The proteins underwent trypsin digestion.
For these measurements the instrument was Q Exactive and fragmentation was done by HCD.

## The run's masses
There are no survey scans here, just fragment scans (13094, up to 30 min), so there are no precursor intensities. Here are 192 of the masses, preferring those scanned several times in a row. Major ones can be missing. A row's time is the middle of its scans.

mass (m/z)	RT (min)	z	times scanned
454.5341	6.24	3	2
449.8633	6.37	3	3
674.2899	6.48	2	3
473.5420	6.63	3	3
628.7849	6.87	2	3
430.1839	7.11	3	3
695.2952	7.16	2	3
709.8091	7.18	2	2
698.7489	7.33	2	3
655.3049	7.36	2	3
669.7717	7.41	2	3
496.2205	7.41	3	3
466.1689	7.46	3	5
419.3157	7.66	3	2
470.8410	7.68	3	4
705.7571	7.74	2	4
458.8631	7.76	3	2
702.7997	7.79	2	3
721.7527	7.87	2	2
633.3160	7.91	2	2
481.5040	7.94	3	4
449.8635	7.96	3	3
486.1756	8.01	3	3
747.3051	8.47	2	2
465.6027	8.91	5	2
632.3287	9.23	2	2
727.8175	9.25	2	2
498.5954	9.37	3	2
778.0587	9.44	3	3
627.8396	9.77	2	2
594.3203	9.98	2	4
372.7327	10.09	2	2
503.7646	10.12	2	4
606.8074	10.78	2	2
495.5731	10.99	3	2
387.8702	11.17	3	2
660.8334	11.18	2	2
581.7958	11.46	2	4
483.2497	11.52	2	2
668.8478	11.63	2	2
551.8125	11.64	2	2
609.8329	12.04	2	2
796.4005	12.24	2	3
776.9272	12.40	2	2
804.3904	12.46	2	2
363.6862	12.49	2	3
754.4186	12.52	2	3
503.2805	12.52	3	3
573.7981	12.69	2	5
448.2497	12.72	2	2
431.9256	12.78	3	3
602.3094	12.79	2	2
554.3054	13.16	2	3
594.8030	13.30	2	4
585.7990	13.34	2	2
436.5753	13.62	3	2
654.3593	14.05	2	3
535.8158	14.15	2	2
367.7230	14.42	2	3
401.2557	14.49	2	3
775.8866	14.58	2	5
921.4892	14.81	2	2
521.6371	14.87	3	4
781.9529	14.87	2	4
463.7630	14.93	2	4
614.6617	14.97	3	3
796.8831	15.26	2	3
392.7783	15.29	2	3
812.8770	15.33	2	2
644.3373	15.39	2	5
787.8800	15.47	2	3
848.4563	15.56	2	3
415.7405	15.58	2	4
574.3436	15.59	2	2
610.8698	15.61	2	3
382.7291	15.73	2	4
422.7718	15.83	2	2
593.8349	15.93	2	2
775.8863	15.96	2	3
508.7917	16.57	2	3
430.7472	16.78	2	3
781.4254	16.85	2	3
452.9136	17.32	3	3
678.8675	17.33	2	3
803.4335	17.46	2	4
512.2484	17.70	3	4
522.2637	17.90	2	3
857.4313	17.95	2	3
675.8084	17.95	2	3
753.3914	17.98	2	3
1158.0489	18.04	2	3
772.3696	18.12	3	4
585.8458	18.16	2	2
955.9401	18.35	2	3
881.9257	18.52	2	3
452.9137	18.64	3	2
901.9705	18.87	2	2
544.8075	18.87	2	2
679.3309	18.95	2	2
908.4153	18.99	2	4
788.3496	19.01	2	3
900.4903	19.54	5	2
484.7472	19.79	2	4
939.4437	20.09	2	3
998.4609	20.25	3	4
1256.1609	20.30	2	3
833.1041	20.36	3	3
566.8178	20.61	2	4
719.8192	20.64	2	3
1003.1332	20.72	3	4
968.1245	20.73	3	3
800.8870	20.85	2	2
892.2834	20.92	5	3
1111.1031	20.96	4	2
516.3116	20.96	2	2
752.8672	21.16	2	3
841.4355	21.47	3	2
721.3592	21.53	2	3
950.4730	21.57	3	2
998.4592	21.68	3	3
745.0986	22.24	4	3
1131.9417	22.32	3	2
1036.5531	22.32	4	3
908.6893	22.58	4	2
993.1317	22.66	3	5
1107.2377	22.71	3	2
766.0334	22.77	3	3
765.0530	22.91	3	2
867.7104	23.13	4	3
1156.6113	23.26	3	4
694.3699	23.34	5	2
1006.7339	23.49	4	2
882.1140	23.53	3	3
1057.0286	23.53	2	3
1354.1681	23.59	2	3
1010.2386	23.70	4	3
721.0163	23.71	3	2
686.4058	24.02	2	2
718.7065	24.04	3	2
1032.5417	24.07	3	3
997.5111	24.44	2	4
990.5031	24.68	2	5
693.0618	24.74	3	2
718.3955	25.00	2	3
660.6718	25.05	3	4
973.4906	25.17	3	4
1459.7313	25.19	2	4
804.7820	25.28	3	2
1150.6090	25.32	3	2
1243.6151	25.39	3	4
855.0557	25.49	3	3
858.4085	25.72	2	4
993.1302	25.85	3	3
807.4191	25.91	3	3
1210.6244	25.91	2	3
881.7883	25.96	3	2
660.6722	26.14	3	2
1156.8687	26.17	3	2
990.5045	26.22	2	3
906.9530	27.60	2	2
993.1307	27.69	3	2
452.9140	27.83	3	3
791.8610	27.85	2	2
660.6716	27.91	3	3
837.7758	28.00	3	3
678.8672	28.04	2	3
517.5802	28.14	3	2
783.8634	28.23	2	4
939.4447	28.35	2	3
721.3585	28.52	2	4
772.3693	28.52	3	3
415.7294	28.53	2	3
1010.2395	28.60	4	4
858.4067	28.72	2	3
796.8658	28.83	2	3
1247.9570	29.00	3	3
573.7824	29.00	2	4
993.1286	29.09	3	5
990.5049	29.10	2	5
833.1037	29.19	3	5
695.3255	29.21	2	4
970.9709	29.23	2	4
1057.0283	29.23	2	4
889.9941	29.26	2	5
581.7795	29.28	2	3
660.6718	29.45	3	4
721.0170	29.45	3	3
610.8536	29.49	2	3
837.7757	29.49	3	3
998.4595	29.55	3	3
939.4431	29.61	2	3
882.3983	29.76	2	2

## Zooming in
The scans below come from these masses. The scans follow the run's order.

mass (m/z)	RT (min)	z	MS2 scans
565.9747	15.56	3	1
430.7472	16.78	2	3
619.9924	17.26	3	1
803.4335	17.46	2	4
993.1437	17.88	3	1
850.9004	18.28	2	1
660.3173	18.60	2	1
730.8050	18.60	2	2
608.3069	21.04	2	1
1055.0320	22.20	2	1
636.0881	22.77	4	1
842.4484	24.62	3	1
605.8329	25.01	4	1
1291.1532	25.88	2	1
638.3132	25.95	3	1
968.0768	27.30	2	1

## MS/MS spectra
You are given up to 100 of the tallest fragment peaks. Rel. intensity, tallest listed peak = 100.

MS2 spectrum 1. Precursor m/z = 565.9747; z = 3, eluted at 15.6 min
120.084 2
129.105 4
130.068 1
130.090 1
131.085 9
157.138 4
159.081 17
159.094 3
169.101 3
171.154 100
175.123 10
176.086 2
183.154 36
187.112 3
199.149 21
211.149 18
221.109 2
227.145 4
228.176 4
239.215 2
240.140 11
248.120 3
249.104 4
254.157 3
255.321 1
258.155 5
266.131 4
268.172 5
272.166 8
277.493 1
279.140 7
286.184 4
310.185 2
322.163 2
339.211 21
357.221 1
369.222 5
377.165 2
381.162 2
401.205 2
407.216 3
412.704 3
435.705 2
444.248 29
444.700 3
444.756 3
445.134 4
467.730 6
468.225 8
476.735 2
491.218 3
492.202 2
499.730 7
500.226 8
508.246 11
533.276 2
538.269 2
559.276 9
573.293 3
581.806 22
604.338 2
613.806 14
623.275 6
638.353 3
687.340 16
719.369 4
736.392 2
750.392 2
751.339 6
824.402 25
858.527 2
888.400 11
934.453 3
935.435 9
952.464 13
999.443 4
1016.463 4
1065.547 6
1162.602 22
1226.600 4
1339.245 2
Proposed peptide: no peptide assigned

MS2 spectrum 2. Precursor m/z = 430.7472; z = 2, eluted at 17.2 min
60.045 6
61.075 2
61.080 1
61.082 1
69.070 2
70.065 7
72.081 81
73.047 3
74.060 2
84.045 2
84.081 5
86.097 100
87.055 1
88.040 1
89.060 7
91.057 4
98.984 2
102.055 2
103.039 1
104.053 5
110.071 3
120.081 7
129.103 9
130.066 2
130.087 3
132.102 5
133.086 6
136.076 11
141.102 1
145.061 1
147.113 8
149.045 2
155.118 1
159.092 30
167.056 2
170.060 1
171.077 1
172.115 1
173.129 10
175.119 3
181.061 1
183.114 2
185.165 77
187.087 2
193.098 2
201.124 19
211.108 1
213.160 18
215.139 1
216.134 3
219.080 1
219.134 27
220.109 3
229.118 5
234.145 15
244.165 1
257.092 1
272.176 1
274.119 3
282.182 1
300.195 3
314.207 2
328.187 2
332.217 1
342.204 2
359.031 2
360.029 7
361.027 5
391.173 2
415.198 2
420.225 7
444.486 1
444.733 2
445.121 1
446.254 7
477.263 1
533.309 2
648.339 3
Proposed peptide: VIDLWSK 0.60
Assignments:
* 147.11 = y1
* 234.15 = y2
* 420.23 = y3
* 533.31 = y4
* 648.34 = y5
* 213.16 = b2
* 328.19 = b3
* 129.10 = y1-H2O
* 130.09 = y1-NH3
* 216.13 = y2-H2O
* 185.17 = a2
* 300.20 = a3
* 201.12 = internal-ID-CO
* 229.12 = internal-ID
* 274.12 = internal-WS
* 342.20 = internal-IDL
* 415.20 = internal-DLW
* 60.05 = immonium S
* 72.08 = immonium V
* 84.08 = immonium K-NH3
* 86.10 = immonium L/I
* 88.04 = immonium D
* 159.09 = immonium W

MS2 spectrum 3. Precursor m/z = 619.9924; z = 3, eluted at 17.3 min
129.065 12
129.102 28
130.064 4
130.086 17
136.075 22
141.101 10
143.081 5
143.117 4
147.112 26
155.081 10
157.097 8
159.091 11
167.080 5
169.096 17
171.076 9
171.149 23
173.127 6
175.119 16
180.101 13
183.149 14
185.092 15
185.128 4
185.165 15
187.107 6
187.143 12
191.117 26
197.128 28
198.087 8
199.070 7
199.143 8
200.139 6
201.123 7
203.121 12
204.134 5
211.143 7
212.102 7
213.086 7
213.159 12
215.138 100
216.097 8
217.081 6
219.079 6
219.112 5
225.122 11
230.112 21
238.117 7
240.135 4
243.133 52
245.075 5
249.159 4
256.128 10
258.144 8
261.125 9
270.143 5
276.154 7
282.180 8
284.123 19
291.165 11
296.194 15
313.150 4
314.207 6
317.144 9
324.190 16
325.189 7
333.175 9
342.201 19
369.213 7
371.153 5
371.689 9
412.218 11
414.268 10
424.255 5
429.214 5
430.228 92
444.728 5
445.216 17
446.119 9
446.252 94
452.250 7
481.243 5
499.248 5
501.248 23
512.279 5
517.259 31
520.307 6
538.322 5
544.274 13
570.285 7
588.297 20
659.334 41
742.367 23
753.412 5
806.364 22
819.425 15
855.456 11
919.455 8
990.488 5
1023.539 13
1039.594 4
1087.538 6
Proposed peptide: EIVLTQSPALM[+15.9949]AASPGEK 0.99
Assignments:
* 147.11 = y1
* 276.15 = y2
* 333.18 = y3
* 430.23 = y4
* 517.26 = y5
* 588.30 = y6
* 659.33 = y7
* 806.36 = y8
* 919.46 = y9
* 990.49 = y10
* 1087.54 = y11
* 544.27 = y11(2+)
* 243.13 = b2
* 342.20 = b3
* 129.10 = y1-H2O
* 130.09 = y1-NH3
* 258.14 = y2-H2O
* 412.22 = y4-H2O
* 499.25 = y5-H2O
* 570.29 = y6-H2O
* 742.37 = y8-CH4SO
* 855.46 = y9-CH4SO
* 1023.54 = y11-CH4SO
* 512.28 = y11-CH4SO(2+)
* 225.12 = b2-H2O
* 324.19 = b3-H2O
* 538.32 = b5-H2O
* 753.41 = b7-H2O
* 215.14 = a2
* 314.21 = a3
* 212.10 = internal-AAS-H2O
* 230.11 = internal-AAS
* 238.12 = internal-SPA-H2O
* 256.13 = internal-SPA
* 282.18 = internal-PAL
* 284.12 = internal-PGE
* 313.15 = internal-QSP
* 317.14 = internal-TQS
* 369.21 = internal-SPAL
* 371.15 = internal-SPGE
* 429.21 = internal-PALM[+15.9949]

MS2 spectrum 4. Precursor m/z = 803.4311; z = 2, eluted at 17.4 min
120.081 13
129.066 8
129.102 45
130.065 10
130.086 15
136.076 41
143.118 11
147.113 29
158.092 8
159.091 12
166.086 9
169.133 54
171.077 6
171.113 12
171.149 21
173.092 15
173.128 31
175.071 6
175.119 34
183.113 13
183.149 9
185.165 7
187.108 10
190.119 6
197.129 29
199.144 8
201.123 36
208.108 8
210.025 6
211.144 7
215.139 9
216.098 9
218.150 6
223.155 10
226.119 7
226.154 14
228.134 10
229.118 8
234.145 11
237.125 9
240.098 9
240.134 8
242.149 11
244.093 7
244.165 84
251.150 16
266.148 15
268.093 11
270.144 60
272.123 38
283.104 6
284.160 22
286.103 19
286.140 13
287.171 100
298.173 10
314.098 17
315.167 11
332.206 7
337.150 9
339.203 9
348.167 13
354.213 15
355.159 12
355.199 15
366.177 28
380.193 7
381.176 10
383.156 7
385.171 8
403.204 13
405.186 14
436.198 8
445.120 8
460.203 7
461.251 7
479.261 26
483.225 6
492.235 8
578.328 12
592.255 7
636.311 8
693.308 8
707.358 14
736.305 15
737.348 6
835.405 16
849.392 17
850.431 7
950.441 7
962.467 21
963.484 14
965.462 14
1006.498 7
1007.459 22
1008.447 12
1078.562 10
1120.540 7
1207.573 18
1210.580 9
Proposed peptide: no reliable match

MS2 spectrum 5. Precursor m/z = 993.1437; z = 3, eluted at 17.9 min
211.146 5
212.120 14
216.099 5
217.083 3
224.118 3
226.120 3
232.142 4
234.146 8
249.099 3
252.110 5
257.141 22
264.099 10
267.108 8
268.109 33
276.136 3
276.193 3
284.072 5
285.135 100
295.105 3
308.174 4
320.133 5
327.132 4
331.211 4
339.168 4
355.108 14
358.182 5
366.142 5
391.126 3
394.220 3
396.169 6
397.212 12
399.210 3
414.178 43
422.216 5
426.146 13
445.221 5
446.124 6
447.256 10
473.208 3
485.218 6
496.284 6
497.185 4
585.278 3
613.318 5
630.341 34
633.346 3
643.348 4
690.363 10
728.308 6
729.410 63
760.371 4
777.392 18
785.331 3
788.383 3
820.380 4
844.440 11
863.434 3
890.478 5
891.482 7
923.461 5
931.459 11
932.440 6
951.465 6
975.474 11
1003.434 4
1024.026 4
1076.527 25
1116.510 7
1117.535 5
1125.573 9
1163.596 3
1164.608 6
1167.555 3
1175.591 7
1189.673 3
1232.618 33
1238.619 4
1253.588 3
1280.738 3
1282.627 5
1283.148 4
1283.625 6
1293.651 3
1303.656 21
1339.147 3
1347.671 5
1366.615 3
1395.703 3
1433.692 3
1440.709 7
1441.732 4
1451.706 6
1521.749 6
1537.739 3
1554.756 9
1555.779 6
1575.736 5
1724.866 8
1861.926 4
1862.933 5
Proposed peptide: FHEAQDGFAIHGINHAGVTMDVPAMVGR 0.99
Assignments:
* 232.14 = y2
* 331.21 = y3
* 630.34 = y6
* 729.41 = y7
* 844.44 = y8
* 975.47 = y9
* 1076.53 = y10
* 1175.59 = y11
* 1232.62 = y12
* 1303.66 = y13
* 1440.71 = y14
* 1554.76 = y15
* 1724.87 = y17
* 1861.93 = y18
* 931.46 = y18(2+)
* 1125.57 = y22(2+)
* 1282.63 = y25(2+)
* 285.14 = b2
* 414.18 = b3
* 485.22 = b4
* 728.31 = b6
* 785.33 = b7
* 1003.43 = b9
* 1116.51 = b10
* 1253.59 = b11
* 1537.74 = b14
* 951.47 = b18(2+)
* 445.22 = y4-NH3
* 613.32 = y6-NH3
* 1238.62 = y24-NH3(2+)
* 396.17 = b3-H2O
* 760.37 = b14-H2O(2+)
* 257.14 = a2
* 249.10 = internal-HE-H2O
* 252.11 = internal-NH
* 267.11 = internal-HE
* 276.14 = internal-GFA
* 308.17 = internal-IHG
* 399.21 = internal-VPAM
* 422.22 = internal-HGIN
* 1862.93 = y18+i

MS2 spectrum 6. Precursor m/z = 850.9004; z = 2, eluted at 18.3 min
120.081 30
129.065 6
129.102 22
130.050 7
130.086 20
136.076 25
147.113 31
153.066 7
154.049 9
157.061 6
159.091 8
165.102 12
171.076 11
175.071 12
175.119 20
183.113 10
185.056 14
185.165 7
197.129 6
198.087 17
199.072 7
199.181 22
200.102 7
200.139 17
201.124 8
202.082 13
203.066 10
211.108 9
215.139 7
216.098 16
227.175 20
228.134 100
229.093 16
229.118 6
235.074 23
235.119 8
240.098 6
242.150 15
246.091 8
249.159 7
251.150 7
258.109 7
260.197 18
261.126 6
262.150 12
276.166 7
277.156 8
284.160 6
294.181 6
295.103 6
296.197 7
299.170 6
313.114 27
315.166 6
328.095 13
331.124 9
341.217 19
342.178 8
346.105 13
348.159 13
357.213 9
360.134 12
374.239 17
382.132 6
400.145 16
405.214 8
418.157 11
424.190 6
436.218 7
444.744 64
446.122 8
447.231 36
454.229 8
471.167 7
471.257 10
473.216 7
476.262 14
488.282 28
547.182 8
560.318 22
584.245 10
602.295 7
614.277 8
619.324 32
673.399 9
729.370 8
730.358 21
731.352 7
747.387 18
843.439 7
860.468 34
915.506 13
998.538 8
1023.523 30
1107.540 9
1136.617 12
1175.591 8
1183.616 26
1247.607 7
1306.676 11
Proposed peptide: DSQSM[+15.9949]LYLQMNNLK 0.99
Assignments:
* 147.11 = y1
* 260.20 = y2
* 374.24 = y3
* 488.28 = y4
* 619.32 = y5
* 747.39 = y6
* 860.47 = y7
* 1023.52 = y8
* 1136.62 = y9
* 203.07 = b2
* 331.12 = b3
* 418.16 = b4
* 129.10 = y1-H2O
* 130.09 = y1-NH3
* 357.21 = y3-NH3
* 471.26 = y4-NH3
* 602.30 = y5-NH3
* 730.36 = y6-NH3
* 843.44 = y7-NH3
* 1306.68 = y11-CH4SO
* 185.06 = b2-H2O
* 313.11 = b3-H2O
* 400.15 = b4-H2O
* 547.18 = b5-H2O
* 614.28 = b6-CH4SO
* 175.07 = a2
* 342.18 = internal-NNL
* 348.16 = internal-SM[+15.9949]L
* 360.13 = internal-MNN
* 405.21 = internal-YLQ
* 424.19 = internal-M[+15.9949]LY
* 473.22 = internal-MNNL
* 136.08 = immonium Y

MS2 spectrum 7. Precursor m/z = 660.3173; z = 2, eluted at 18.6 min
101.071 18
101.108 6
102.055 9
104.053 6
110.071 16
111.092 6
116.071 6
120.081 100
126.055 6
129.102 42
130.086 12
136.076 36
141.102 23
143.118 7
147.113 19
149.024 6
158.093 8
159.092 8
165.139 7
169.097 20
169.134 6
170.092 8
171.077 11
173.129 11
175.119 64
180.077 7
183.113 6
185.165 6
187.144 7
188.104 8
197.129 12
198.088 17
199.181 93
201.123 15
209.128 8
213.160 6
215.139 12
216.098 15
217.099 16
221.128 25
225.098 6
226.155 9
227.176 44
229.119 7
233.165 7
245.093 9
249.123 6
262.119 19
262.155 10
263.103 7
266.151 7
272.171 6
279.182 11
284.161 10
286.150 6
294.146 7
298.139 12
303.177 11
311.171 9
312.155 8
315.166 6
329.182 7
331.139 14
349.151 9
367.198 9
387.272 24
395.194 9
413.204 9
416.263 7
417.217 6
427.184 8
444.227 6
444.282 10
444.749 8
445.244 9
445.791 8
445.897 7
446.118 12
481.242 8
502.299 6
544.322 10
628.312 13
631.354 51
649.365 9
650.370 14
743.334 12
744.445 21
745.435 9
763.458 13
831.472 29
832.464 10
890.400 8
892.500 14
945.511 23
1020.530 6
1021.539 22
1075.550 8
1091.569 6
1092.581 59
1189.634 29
Proposed peptide: QSLTFDFNGYK 0.99
Assignments:
* 147.11 = y1
* 367.20 = y3
* 481.24 = y4
* 628.31 = y5
* 743.33 = y6
* 890.40 = y7
* 216.10 = b2
* 329.18 = b3
* 129.10 = y1-H2O
* 130.09 = y1-NH3
* 198.09 = b2-H2O
* 311.17 = b3-H2O
* 312.16 = b3-NH3
* 413.20 = b4-NH3
* 101.07 = a1
* 188.10 = a2
* 101.11 = immonium K
* 120.08 = immonium F
* 136.08 = immonium Y

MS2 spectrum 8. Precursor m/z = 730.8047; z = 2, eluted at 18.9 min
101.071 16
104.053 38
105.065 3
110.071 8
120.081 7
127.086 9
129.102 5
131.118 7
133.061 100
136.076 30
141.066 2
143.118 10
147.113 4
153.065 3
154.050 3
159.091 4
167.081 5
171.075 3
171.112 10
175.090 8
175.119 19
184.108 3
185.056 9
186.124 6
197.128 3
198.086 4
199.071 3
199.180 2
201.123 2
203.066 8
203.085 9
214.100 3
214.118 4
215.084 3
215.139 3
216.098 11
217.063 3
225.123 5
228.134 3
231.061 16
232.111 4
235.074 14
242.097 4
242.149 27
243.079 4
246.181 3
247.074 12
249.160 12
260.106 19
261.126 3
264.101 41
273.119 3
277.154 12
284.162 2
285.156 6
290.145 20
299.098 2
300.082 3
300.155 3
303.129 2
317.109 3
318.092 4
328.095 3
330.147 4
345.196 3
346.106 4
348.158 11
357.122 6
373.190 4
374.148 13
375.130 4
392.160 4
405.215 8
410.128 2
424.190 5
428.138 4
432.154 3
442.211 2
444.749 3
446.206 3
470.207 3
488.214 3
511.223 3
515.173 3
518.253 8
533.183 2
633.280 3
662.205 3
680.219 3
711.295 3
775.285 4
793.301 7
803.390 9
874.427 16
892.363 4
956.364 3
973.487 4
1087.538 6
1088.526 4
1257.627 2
Proposed peptide: DDSQSM[+15.9949]LYLQMN 0.99
Assignments:
* 133.06 = y1
* 264.10 = y2
* 392.16 = y3
* 231.06 = b2
* 318.09 = b3
* 533.18 = b5
* 680.22 = b6
* 793.30 = b7
* 956.36 = b8
* 247.07 = y2-NH3
* 374.15 = y3-H2O
* 375.13 = y3-NH3
* 488.21 = y4-NH3
* 300.08 = b3-H2O
* 428.14 = b4-H2O
* 515.17 = b5-H2O
* 662.21 = b6-H2O
* 775.29 = b7-H2O
* 892.36 = b8-CH4SO
* 203.07 = a2
* 303.13 = internal-SQS
* 330.15 = internal-SM[+15.9949]L-H2O
* 348.16 = internal-SM[+15.9949]L
* 373.19 = internal-LQM
* 405.22 = internal-YLQ
* 424.19 = internal-M[+15.9949]LY
* 511.22 = internal-SM[+15.9949]LY
* 101.07 = immonium Q
* 104.05 = immonium M
* 136.08 = immonium Y

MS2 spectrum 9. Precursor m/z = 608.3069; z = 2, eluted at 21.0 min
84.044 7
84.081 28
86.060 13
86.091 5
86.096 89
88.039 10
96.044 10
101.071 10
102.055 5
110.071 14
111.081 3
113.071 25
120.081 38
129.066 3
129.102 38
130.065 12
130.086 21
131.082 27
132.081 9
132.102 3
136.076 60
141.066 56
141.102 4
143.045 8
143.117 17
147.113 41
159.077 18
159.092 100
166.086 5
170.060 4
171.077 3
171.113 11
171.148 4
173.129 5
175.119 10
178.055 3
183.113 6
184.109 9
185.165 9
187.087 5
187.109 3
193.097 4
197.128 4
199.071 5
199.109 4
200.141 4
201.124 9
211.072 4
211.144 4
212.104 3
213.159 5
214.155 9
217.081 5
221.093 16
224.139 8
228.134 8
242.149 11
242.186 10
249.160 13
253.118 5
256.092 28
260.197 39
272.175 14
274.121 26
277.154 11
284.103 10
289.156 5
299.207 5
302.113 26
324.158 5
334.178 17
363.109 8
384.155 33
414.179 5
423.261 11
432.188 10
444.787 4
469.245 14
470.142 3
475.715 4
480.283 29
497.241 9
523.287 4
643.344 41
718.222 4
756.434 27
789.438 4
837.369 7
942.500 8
Proposed peptide: GTDWLYGYLK 0.99
Assignments:
* 147.11 = y1
* 260.20 = y2
* 423.26 = y3
* 480.28 = y4
* 643.34 = y5
* 756.43 = y6
* 942.50 = y7
* 159.08 = b2
* 129.10 = y1-H2O
* 130.09 = y1-NH3
* 242.19 = y2-H2O
* 141.07 = b2-H2O
* 256.09 = b3-H2O
* 131.08 = a2
* 193.10 = internal-YG-CO
* 199.07 = internal-TD-H2O
* 217.08 = internal-TD
* 221.09 = internal-YG
* 249.16 = internal-LY-CO
* 274.12 = internal-DW-CO
* 277.15 = internal-LY
* 302.11 = internal-DW
* 334.18 = internal-LYG
* 384.16 = internal-YGY
* 497.24 = internal-LYGY
* 84.08 = immonium K-NH3
* 86.10 = immonium L/I
* 88.04 = immonium D
* 136.08 = immonium Y
* 159.09 = immonium W

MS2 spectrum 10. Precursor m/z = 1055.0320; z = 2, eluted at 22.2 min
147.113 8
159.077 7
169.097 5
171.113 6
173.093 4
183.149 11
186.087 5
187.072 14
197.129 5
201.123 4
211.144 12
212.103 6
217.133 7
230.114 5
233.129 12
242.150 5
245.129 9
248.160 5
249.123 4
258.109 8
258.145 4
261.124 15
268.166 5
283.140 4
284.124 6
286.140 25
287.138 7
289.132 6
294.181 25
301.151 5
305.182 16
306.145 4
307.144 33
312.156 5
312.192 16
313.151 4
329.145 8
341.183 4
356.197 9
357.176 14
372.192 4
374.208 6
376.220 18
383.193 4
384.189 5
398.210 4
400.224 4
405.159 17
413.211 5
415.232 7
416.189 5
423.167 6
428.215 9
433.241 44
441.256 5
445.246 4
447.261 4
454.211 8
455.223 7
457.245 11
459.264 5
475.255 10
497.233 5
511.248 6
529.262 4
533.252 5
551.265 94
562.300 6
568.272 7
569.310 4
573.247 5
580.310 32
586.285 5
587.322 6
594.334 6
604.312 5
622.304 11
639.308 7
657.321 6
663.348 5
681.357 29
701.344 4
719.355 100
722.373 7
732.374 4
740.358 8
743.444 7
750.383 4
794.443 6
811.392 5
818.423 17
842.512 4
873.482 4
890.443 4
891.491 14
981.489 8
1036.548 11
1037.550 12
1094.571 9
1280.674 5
Proposed peptide: DAVAATGATASVIYVPAPFC[+57.0215]K 0.90
Assignments:
* 147.11 = y1
* 307.14 = y2
* 454.21 = y3
* 551.27 = y4
* 622.30 = y5
* 719.36 = y6
* 818.42 = y7
* 981.49 = y8
* 1094.57 = y9
* 1280.67 = y11
* 187.07 = b2
* 286.14 = b3
* 357.18 = b4
* 428.22 = b5
* 529.26 = b6
* 586.29 = b7
* 657.32 = b8
* 289.13 = y2-H2O
* 533.25 = y4-H2O
* 511.25 = b6-H2O
* 568.27 = b7-H2O
* 639.31 = b8-H2O
* 740.36 = b9-H2O
* 811.39 = b10-H2O
* 159.08 = a2
* 258.15 = a3
* 169.10 = internal-PA
* 171.11 = internal-AV
* 173.09 = internal-AT
* 197.13 = internal-VP
* 212.10 = internal-ATG-H2O
* 217.13 = internal-PF-CO
* 230.11 = internal-ATG
* 242.15 = internal-AVA
* 245.13 = internal-PF
* 268.17 = internal-VPA
* 301.15 = internal-AATG
* 405.16 = internal-PFC[+57.0215]
* 573.25 = internal-PAPFC[+57.0215]

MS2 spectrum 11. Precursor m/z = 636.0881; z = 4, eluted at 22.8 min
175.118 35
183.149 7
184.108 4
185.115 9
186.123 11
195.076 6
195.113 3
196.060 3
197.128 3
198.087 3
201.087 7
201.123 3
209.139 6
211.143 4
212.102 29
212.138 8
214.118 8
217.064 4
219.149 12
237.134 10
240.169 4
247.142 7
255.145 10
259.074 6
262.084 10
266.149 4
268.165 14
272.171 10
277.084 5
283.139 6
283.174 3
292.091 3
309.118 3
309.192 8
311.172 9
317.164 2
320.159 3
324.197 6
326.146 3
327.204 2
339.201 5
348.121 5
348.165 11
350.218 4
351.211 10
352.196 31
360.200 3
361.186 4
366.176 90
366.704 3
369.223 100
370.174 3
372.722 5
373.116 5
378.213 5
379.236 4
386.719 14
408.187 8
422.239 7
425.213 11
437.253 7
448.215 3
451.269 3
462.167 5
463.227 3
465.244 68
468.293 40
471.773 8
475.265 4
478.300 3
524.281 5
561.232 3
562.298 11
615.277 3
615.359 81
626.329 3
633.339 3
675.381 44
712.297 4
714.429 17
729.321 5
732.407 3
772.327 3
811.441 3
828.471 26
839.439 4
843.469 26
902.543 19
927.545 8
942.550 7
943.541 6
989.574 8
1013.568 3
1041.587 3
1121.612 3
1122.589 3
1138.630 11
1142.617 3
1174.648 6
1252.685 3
Proposed peptide: DLHVPIPAVAEM[+15.9949]NPNVNVFVPPR 0.99
Assignments:
* 175.12 = y1
* 272.17 = y2
* 369.22 = y3
* 185.12 = y3(2+)
* 468.29 = y4
* 615.36 = y5
* 714.43 = y6
* 828.47 = y7
* 927.55 = y8
* 1041.59 = y9
* 1138.63 = y10
* 1252.69 = y11
* 366.18 = b3
* 465.24 = b4
* 562.30 = b5
* 675.38 = b6
* 386.72 = b7(2+)
* 843.47 = b8
* 422.24 = b8(2+)
* 471.77 = b9(2+)
* 1013.57 = b10
* 1142.62 = b11
* 255.15 = y2-NH3
* 351.21 = y3-H2O
* 352.20 = y3-NH3
* 451.27 = y4-NH3
* 811.44 = y7-NH3
* 1121.61 = y10-NH3
* 348.17 = b3-H2O
* 201.12 = a2
* 437.25 = a4
* 183.15 = internal-PI-CO
* 184.11 = internal-NP-CO
* 186.12 = internal-NV-CO
* 195.11 = internal-PP
* 197.13 = internal-VP
* 201.09 = internal-AE
* 209.14 = internal-HV-CO
* 211.14 = internal-PI
* 212.10 = internal-NP
* 214.12 = internal-NV
* 219.15 = internal-VF-CO
* 237.13 = internal-HV
* 247.14 = internal-VF
* 259.07 = internal-EM[+15.9949]-H2O
* 262.08 = internal-M[+15.9949]N
* 268.17 = internal-PAV
* 277.08 = internal-EM[+15.9949]
* 311.17 = internal-PNV
* 326.15 = internal-NPN
* 339.20 = internal-PAVA
* 348.12 = internal-AEM[+15.9949]
* 350.22 = internal-LHV
* 361.19 = internal-NVF
* 379.24 = internal-PIPA
* 425.21 = internal-NPNV
* 462.17 = internal-AEM[+15.9949]N
* 478.30 = internal-PIPAV
* 524.28 = internal-PNVNV
* 615.28 = internal-PAVAEM[+15.9949]

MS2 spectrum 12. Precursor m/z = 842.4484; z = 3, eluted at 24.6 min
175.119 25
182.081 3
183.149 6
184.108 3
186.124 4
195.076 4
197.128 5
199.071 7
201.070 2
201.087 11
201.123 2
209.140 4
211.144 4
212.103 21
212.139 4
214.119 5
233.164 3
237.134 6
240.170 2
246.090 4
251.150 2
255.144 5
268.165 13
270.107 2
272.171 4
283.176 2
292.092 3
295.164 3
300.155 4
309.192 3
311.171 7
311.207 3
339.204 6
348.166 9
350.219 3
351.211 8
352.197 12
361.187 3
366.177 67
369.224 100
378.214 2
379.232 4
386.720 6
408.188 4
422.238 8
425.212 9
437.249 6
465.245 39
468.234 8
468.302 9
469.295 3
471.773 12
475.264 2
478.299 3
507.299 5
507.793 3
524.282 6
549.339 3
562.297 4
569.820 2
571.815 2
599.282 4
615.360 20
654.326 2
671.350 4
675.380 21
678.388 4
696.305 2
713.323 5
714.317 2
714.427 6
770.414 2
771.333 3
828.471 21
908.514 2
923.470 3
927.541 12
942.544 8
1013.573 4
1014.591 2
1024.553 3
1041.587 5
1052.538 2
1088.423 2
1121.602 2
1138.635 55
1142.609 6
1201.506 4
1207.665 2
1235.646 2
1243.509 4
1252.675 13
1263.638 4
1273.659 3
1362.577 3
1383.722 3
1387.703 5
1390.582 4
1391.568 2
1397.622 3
Compared with scan 11, this peptide measures about 16.00 Da lighter. The peaks in common include that scan's y3, y5, y6, y7, y8, y9, y10 and y11.
Proposed peptide: DLHVPIPAVAEMNPNVNVFVPPR 0.99
Assignments:
* 175.12 = y1
* 272.17 = y2
* 369.22 = y3
* 615.36 = y5
* 714.43 = y6
* 828.47 = y7
* 927.54 = y8
* 1041.59 = y9
* 1138.64 = y10
* 569.82 = y10(2+)
* 1252.68 = y11
* 1383.72 = y12
* 366.18 = b3
* 465.25 = b4
* 562.30 = b5
* 675.38 = b6
* 386.72 = b7(2+)
* 422.24 = b8(2+)
* 942.54 = b9
* 471.77 = b9(2+)
* 1013.57 = b10
* 1142.61 = b11
* 571.82 = b11(2+)
* 1273.66 = b12
* 1387.70 = b13
* 255.14 = y2-NH3
* 351.21 = y3-H2O
* 352.20 = y3-NH3
* 1024.55 = y9-NH3
* 1121.60 = y10-NH3
* 1235.65 = y11-NH3
* 348.17 = b3-H2O
* 201.12 = a2
* 437.25 = a4
* 183.15 = internal-PI-CO
* 184.11 = internal-NP-CO
* 186.12 = internal-NV-CO
* 197.13 = internal-VP
* 201.09 = internal-AE
* 209.14 = internal-HV-CO
* 211.14 = internal-PI
* 212.10 = internal-NP
* 214.12 = internal-NV
* 237.13 = internal-HV
* 246.09 = internal-MN
* 251.15 = internal-LH
* 268.17 = internal-PAV
* 300.16 = internal-VAE
* 311.17 = internal-PNV
* 339.20 = internal-PAVA
* 350.22 = internal-LHV
* 361.19 = internal-NVF
* 379.23 = internal-PIPA
* 425.21 = internal-NPNV
* 478.30 = internal-PIPAV
* 524.28 = internal-PNVNV
* 549.34 = internal-PIPAVA
* 599.28 = internal-PAVAEM
* 671.35 = internal-PNVNVF

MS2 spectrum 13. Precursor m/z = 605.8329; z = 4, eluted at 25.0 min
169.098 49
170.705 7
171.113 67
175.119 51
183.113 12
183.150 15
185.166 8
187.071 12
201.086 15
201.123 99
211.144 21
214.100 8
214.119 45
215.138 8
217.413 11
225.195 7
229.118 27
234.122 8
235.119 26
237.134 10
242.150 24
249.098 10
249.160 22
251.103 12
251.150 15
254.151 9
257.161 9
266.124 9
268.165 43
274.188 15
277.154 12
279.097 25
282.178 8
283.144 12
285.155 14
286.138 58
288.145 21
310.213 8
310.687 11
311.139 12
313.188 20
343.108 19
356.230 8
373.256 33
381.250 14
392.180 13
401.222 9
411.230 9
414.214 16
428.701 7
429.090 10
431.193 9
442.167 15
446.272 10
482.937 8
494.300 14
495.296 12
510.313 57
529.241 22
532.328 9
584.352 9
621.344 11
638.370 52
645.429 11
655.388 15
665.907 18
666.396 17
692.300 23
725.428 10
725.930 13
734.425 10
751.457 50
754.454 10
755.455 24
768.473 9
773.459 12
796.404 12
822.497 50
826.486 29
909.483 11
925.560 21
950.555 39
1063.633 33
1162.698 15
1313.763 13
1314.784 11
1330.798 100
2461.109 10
Proposed peptide: VADLYDYLHPAVLQALQHVVR 0.99
Assignments:
* 175.12 = y1
* 274.19 = y2
* 373.26 = y3
* 510.31 = y4
* 638.37 = y5
* 751.46 = y6
* 822.50 = y7
* 950.56 = y8
* 1063.63 = y9
* 532.33 = y9(2+)
* 1162.70 = y10
* 1330.80 = y12
* 665.91 = y12(2+)
* 734.43 = y13(2+)
* 171.11 = b2
* 286.14 = b3
* 257.16 = y2-NH3
* 356.23 = y3-NH3
* 621.34 = y5-NH3
* 1313.76 = y12-NH3
* 725.93 = y13-NH3(2+)
* 268.17 = internal-PAV
* 313.19 = internal-LQA
* 381.25 = internal-PAVL
* 392.18 = internal-DLY
* 414.21 = internal-YLH
* 529.24 = internal-DYLH

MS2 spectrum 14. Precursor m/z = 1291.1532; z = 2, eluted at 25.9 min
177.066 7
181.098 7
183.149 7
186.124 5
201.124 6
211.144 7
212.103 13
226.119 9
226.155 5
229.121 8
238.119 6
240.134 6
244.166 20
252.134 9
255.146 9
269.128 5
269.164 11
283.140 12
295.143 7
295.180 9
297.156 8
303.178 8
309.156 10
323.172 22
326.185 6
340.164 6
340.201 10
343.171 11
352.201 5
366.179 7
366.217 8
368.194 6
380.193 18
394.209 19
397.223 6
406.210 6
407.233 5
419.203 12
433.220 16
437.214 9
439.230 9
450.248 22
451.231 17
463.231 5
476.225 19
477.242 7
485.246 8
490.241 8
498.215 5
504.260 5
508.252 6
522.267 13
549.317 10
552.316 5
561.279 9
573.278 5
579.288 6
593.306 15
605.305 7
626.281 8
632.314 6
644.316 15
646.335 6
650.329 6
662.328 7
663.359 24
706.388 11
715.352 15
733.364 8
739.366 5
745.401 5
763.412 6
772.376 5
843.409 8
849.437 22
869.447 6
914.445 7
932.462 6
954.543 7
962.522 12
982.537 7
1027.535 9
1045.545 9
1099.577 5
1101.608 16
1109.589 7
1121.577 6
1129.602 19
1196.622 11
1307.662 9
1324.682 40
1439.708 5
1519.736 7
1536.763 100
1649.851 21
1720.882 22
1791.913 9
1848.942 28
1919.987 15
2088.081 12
Proposed peptide: GPGAGPGPAAGAALPDQSFLWNVFQR 0.99
Assignments:
* 303.18 = y2
* 450.25 = y3
* 549.32 = y4
* 663.36 = y5
* 849.44 = y6
* 962.52 = y7
* 1109.59 = y8
* 1196.62 = y9
* 1324.68 = y10
* 1439.71 = y11
* 1536.76 = y12
* 1649.85 = y13
* 1720.88 = y14
* 1791.91 = y15
* 1848.94 = y16
* 1919.99 = y17
* 2088.08 = y19
* 1121.58 = y21(2+)
* 212.10 = b3
* 283.14 = b4
* 340.16 = b5
* 437.21 = b6
* 662.33 = b9
* 733.36 = b10
* 932.46 = b13
* 1045.55 = b14
* 433.22 = y3-NH3
* 646.34 = y5-NH3
* 1307.66 = y10-NH3
* 1519.74 = y12-NH3
* 419.20 = b6-H2O
* 476.23 = b7-H2O
* 573.28 = b8-H2O
* 644.32 = b9-H2O
* 715.35 = b10-H2O
* 772.38 = b11-H2O
* 843.41 = b12-H2O
* 914.45 = b13-H2O
* 1027.54 = b14-H2O
* 255.15 = a4
* 183.15 = internal-LP-CO
* 211.14 = internal-LP
* 226.12 = internal-PGA
* 240.13 = internal-PAA
* 252.13 = internal-PGP
* 297.16 = internal-GPAA
* 309.16 = internal-GPGP
* 323.17 = internal-PGPA
* 368.19 = internal-PAAGA
* 380.19 = internal-PGAGP
* 394.21 = internal-PGPAA
* 439.23 = internal-PAAGAA
* 451.23 = internal-PGPAAG
* 561.28 = internal-FLWN

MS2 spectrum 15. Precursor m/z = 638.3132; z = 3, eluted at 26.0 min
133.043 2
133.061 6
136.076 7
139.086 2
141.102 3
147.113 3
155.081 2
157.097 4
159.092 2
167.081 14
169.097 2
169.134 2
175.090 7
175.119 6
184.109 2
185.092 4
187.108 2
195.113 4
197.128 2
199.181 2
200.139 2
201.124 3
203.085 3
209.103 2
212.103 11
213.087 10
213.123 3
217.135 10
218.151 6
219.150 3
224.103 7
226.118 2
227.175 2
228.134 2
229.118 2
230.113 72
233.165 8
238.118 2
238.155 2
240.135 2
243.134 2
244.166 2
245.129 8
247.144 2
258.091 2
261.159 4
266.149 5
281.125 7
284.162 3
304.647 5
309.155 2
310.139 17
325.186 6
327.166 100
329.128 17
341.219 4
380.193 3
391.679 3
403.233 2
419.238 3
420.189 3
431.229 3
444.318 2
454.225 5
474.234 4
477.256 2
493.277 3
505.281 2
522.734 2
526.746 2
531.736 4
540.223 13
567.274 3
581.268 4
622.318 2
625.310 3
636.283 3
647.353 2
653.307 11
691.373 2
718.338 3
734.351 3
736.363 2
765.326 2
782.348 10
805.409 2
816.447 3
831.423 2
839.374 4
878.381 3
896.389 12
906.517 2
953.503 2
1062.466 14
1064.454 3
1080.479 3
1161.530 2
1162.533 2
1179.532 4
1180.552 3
Proposed peptide: C[+57.0215]PAPNLEGGPSVFIFPPN 0.99
Assignments:
* 133.06 = y1
* 230.11 = y2
* 327.17 = y3
* 474.23 = y4
* 258.09 = b2
* 329.13 = b3
* 540.22 = b5
* 653.31 = b6
* 782.35 = b7
* 839.37 = b8
* 896.39 = b9
* 1080.48 = b11
* 212.10 = y2-H2O
* 213.09 = y2-NH3
* 309.16 = y3-H2O
* 310.14 = y3-NH3
* 636.28 = b6-NH3
* 765.33 = b7-NH3
* 878.38 = b9-H2O
* 1062.47 = b11-H2O
* 1161.53 = b12-H2O
* 133.04 = a1
* 625.31 = a6
* 141.10 = internal-PA-CO
* 155.08 = internal-GP
* 157.10 = internal-PS-CO
* 167.08 = internal-PS-H2O
* 169.10 = internal-PA
* 185.09 = internal-PS
* 187.11 = internal-SV
* 195.11 = internal-PP
* 200.14 = internal-NL-CO
* 217.14 = internal-FP-CO
* 219.15 = internal-VF-CO
* 228.13 = internal-NL
* 233.17 = internal-FI-CO
* 243.13 = internal-LE
* 245.13 = internal-FP
* 247.14 = internal-VF
* 261.16 = internal-FI
* 266.15 = internal-PAP
* 284.16 = internal-PSV
* 325.19 = internal-PNL
* 380.19 = internal-PAPN
* 431.23 = internal-PSVF
* 493.28 = internal-PAPNL
* 505.28 = internal-FIFP
* 622.32 = internal-PAPNLE
* 1162.53 = b12-H2O+i

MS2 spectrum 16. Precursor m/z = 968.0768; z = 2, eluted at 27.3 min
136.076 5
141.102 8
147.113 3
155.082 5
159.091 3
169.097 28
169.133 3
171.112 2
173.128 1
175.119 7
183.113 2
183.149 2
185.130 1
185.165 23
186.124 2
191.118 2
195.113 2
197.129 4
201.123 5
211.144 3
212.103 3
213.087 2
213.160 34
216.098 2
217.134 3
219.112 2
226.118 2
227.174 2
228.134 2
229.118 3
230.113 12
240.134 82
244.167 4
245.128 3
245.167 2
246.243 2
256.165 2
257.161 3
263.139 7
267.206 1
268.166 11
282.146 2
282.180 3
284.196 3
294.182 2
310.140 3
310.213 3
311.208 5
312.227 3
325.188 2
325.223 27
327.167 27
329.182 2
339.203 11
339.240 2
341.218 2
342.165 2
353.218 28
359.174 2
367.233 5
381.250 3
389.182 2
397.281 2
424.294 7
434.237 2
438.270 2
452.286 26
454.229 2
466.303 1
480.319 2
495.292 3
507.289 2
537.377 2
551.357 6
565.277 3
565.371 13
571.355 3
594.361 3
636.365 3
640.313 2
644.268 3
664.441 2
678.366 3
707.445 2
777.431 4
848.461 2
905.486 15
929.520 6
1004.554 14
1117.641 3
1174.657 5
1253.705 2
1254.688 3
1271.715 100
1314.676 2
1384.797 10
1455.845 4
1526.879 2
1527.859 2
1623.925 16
Proposed peptide: VIVPAALPGIVGAVLMTASR 0.99
Assignments:
* 175.12 = y1
* 434.24 = y4
* 565.28 = y5
* 678.37 = y6
* 777.43 = y7
* 848.46 = y8
* 905.49 = y9
* 1004.55 = y10
* 1117.64 = y11
* 1174.66 = y12
* 1271.72 = y13
* 636.37 = y13(2+)
* 1384.80 = y14
* 1455.85 = y15
* 1526.88 = y16
* 1623.93 = y17
* 213.16 = b2
* 312.23 = b3
* 480.32 = b5
* 551.36 = b6
* 664.44 = b7
* 245.13 = y2-NH3
* 1253.71 = y13-H2O
* 1254.69 = y13-NH3
* 185.17 = a2
* 228.13 = internal-VGA
* 240.13 = internal-PAA
* 256.17 = internal-AAL
* 268.17 = internal-VPA
* 282.18 = internal-ALP
* 284.20 = internal-AVL
* 310.21 = internal-IVP
* 339.20 = internal-VPAA
* 341.22 = internal-IVGA
* 353.22 = internal-PAAL
* 367.23 = internal-PGIV
* 381.25 = internal-IVPA
* 495.29 = internal-PGIVGA
* 507.29 = internal-PAALPG

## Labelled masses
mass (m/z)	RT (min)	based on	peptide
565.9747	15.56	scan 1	unknown
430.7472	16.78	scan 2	VIDLWSK (uncertain)
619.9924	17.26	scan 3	EIVLTQSPALM[+15.9949]AASPGEK
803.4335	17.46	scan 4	unknown
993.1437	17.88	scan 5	FHEAQDGFAIHGINHAGVTMDVPAMVGR
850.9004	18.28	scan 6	DSQSM[+15.9949]LYLQMNNLK
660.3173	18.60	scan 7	QSLTFDFNGYK
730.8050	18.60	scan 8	DDSQSM[+15.9949]LYLQMN
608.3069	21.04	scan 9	GTDWLYGYLK
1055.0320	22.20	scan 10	DAVAATGATASVIYVPAPFC[+57.0215]K
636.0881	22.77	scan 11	DLHVPIPAVAEM[+15.9949]NPNVNVFVPPR
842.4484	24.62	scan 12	DLHVPIPAVAEMNPNVNVFVPPR
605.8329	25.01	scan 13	VADLYDYLHPAVLQALQHVVR
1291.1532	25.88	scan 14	GPGAGPGPAAGAALPDQSFLWNVFQR
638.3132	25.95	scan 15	C[+57.0215]PAPNLEGGPSVFIFPPN
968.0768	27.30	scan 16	VIVPAALPGIVGAVLMTASR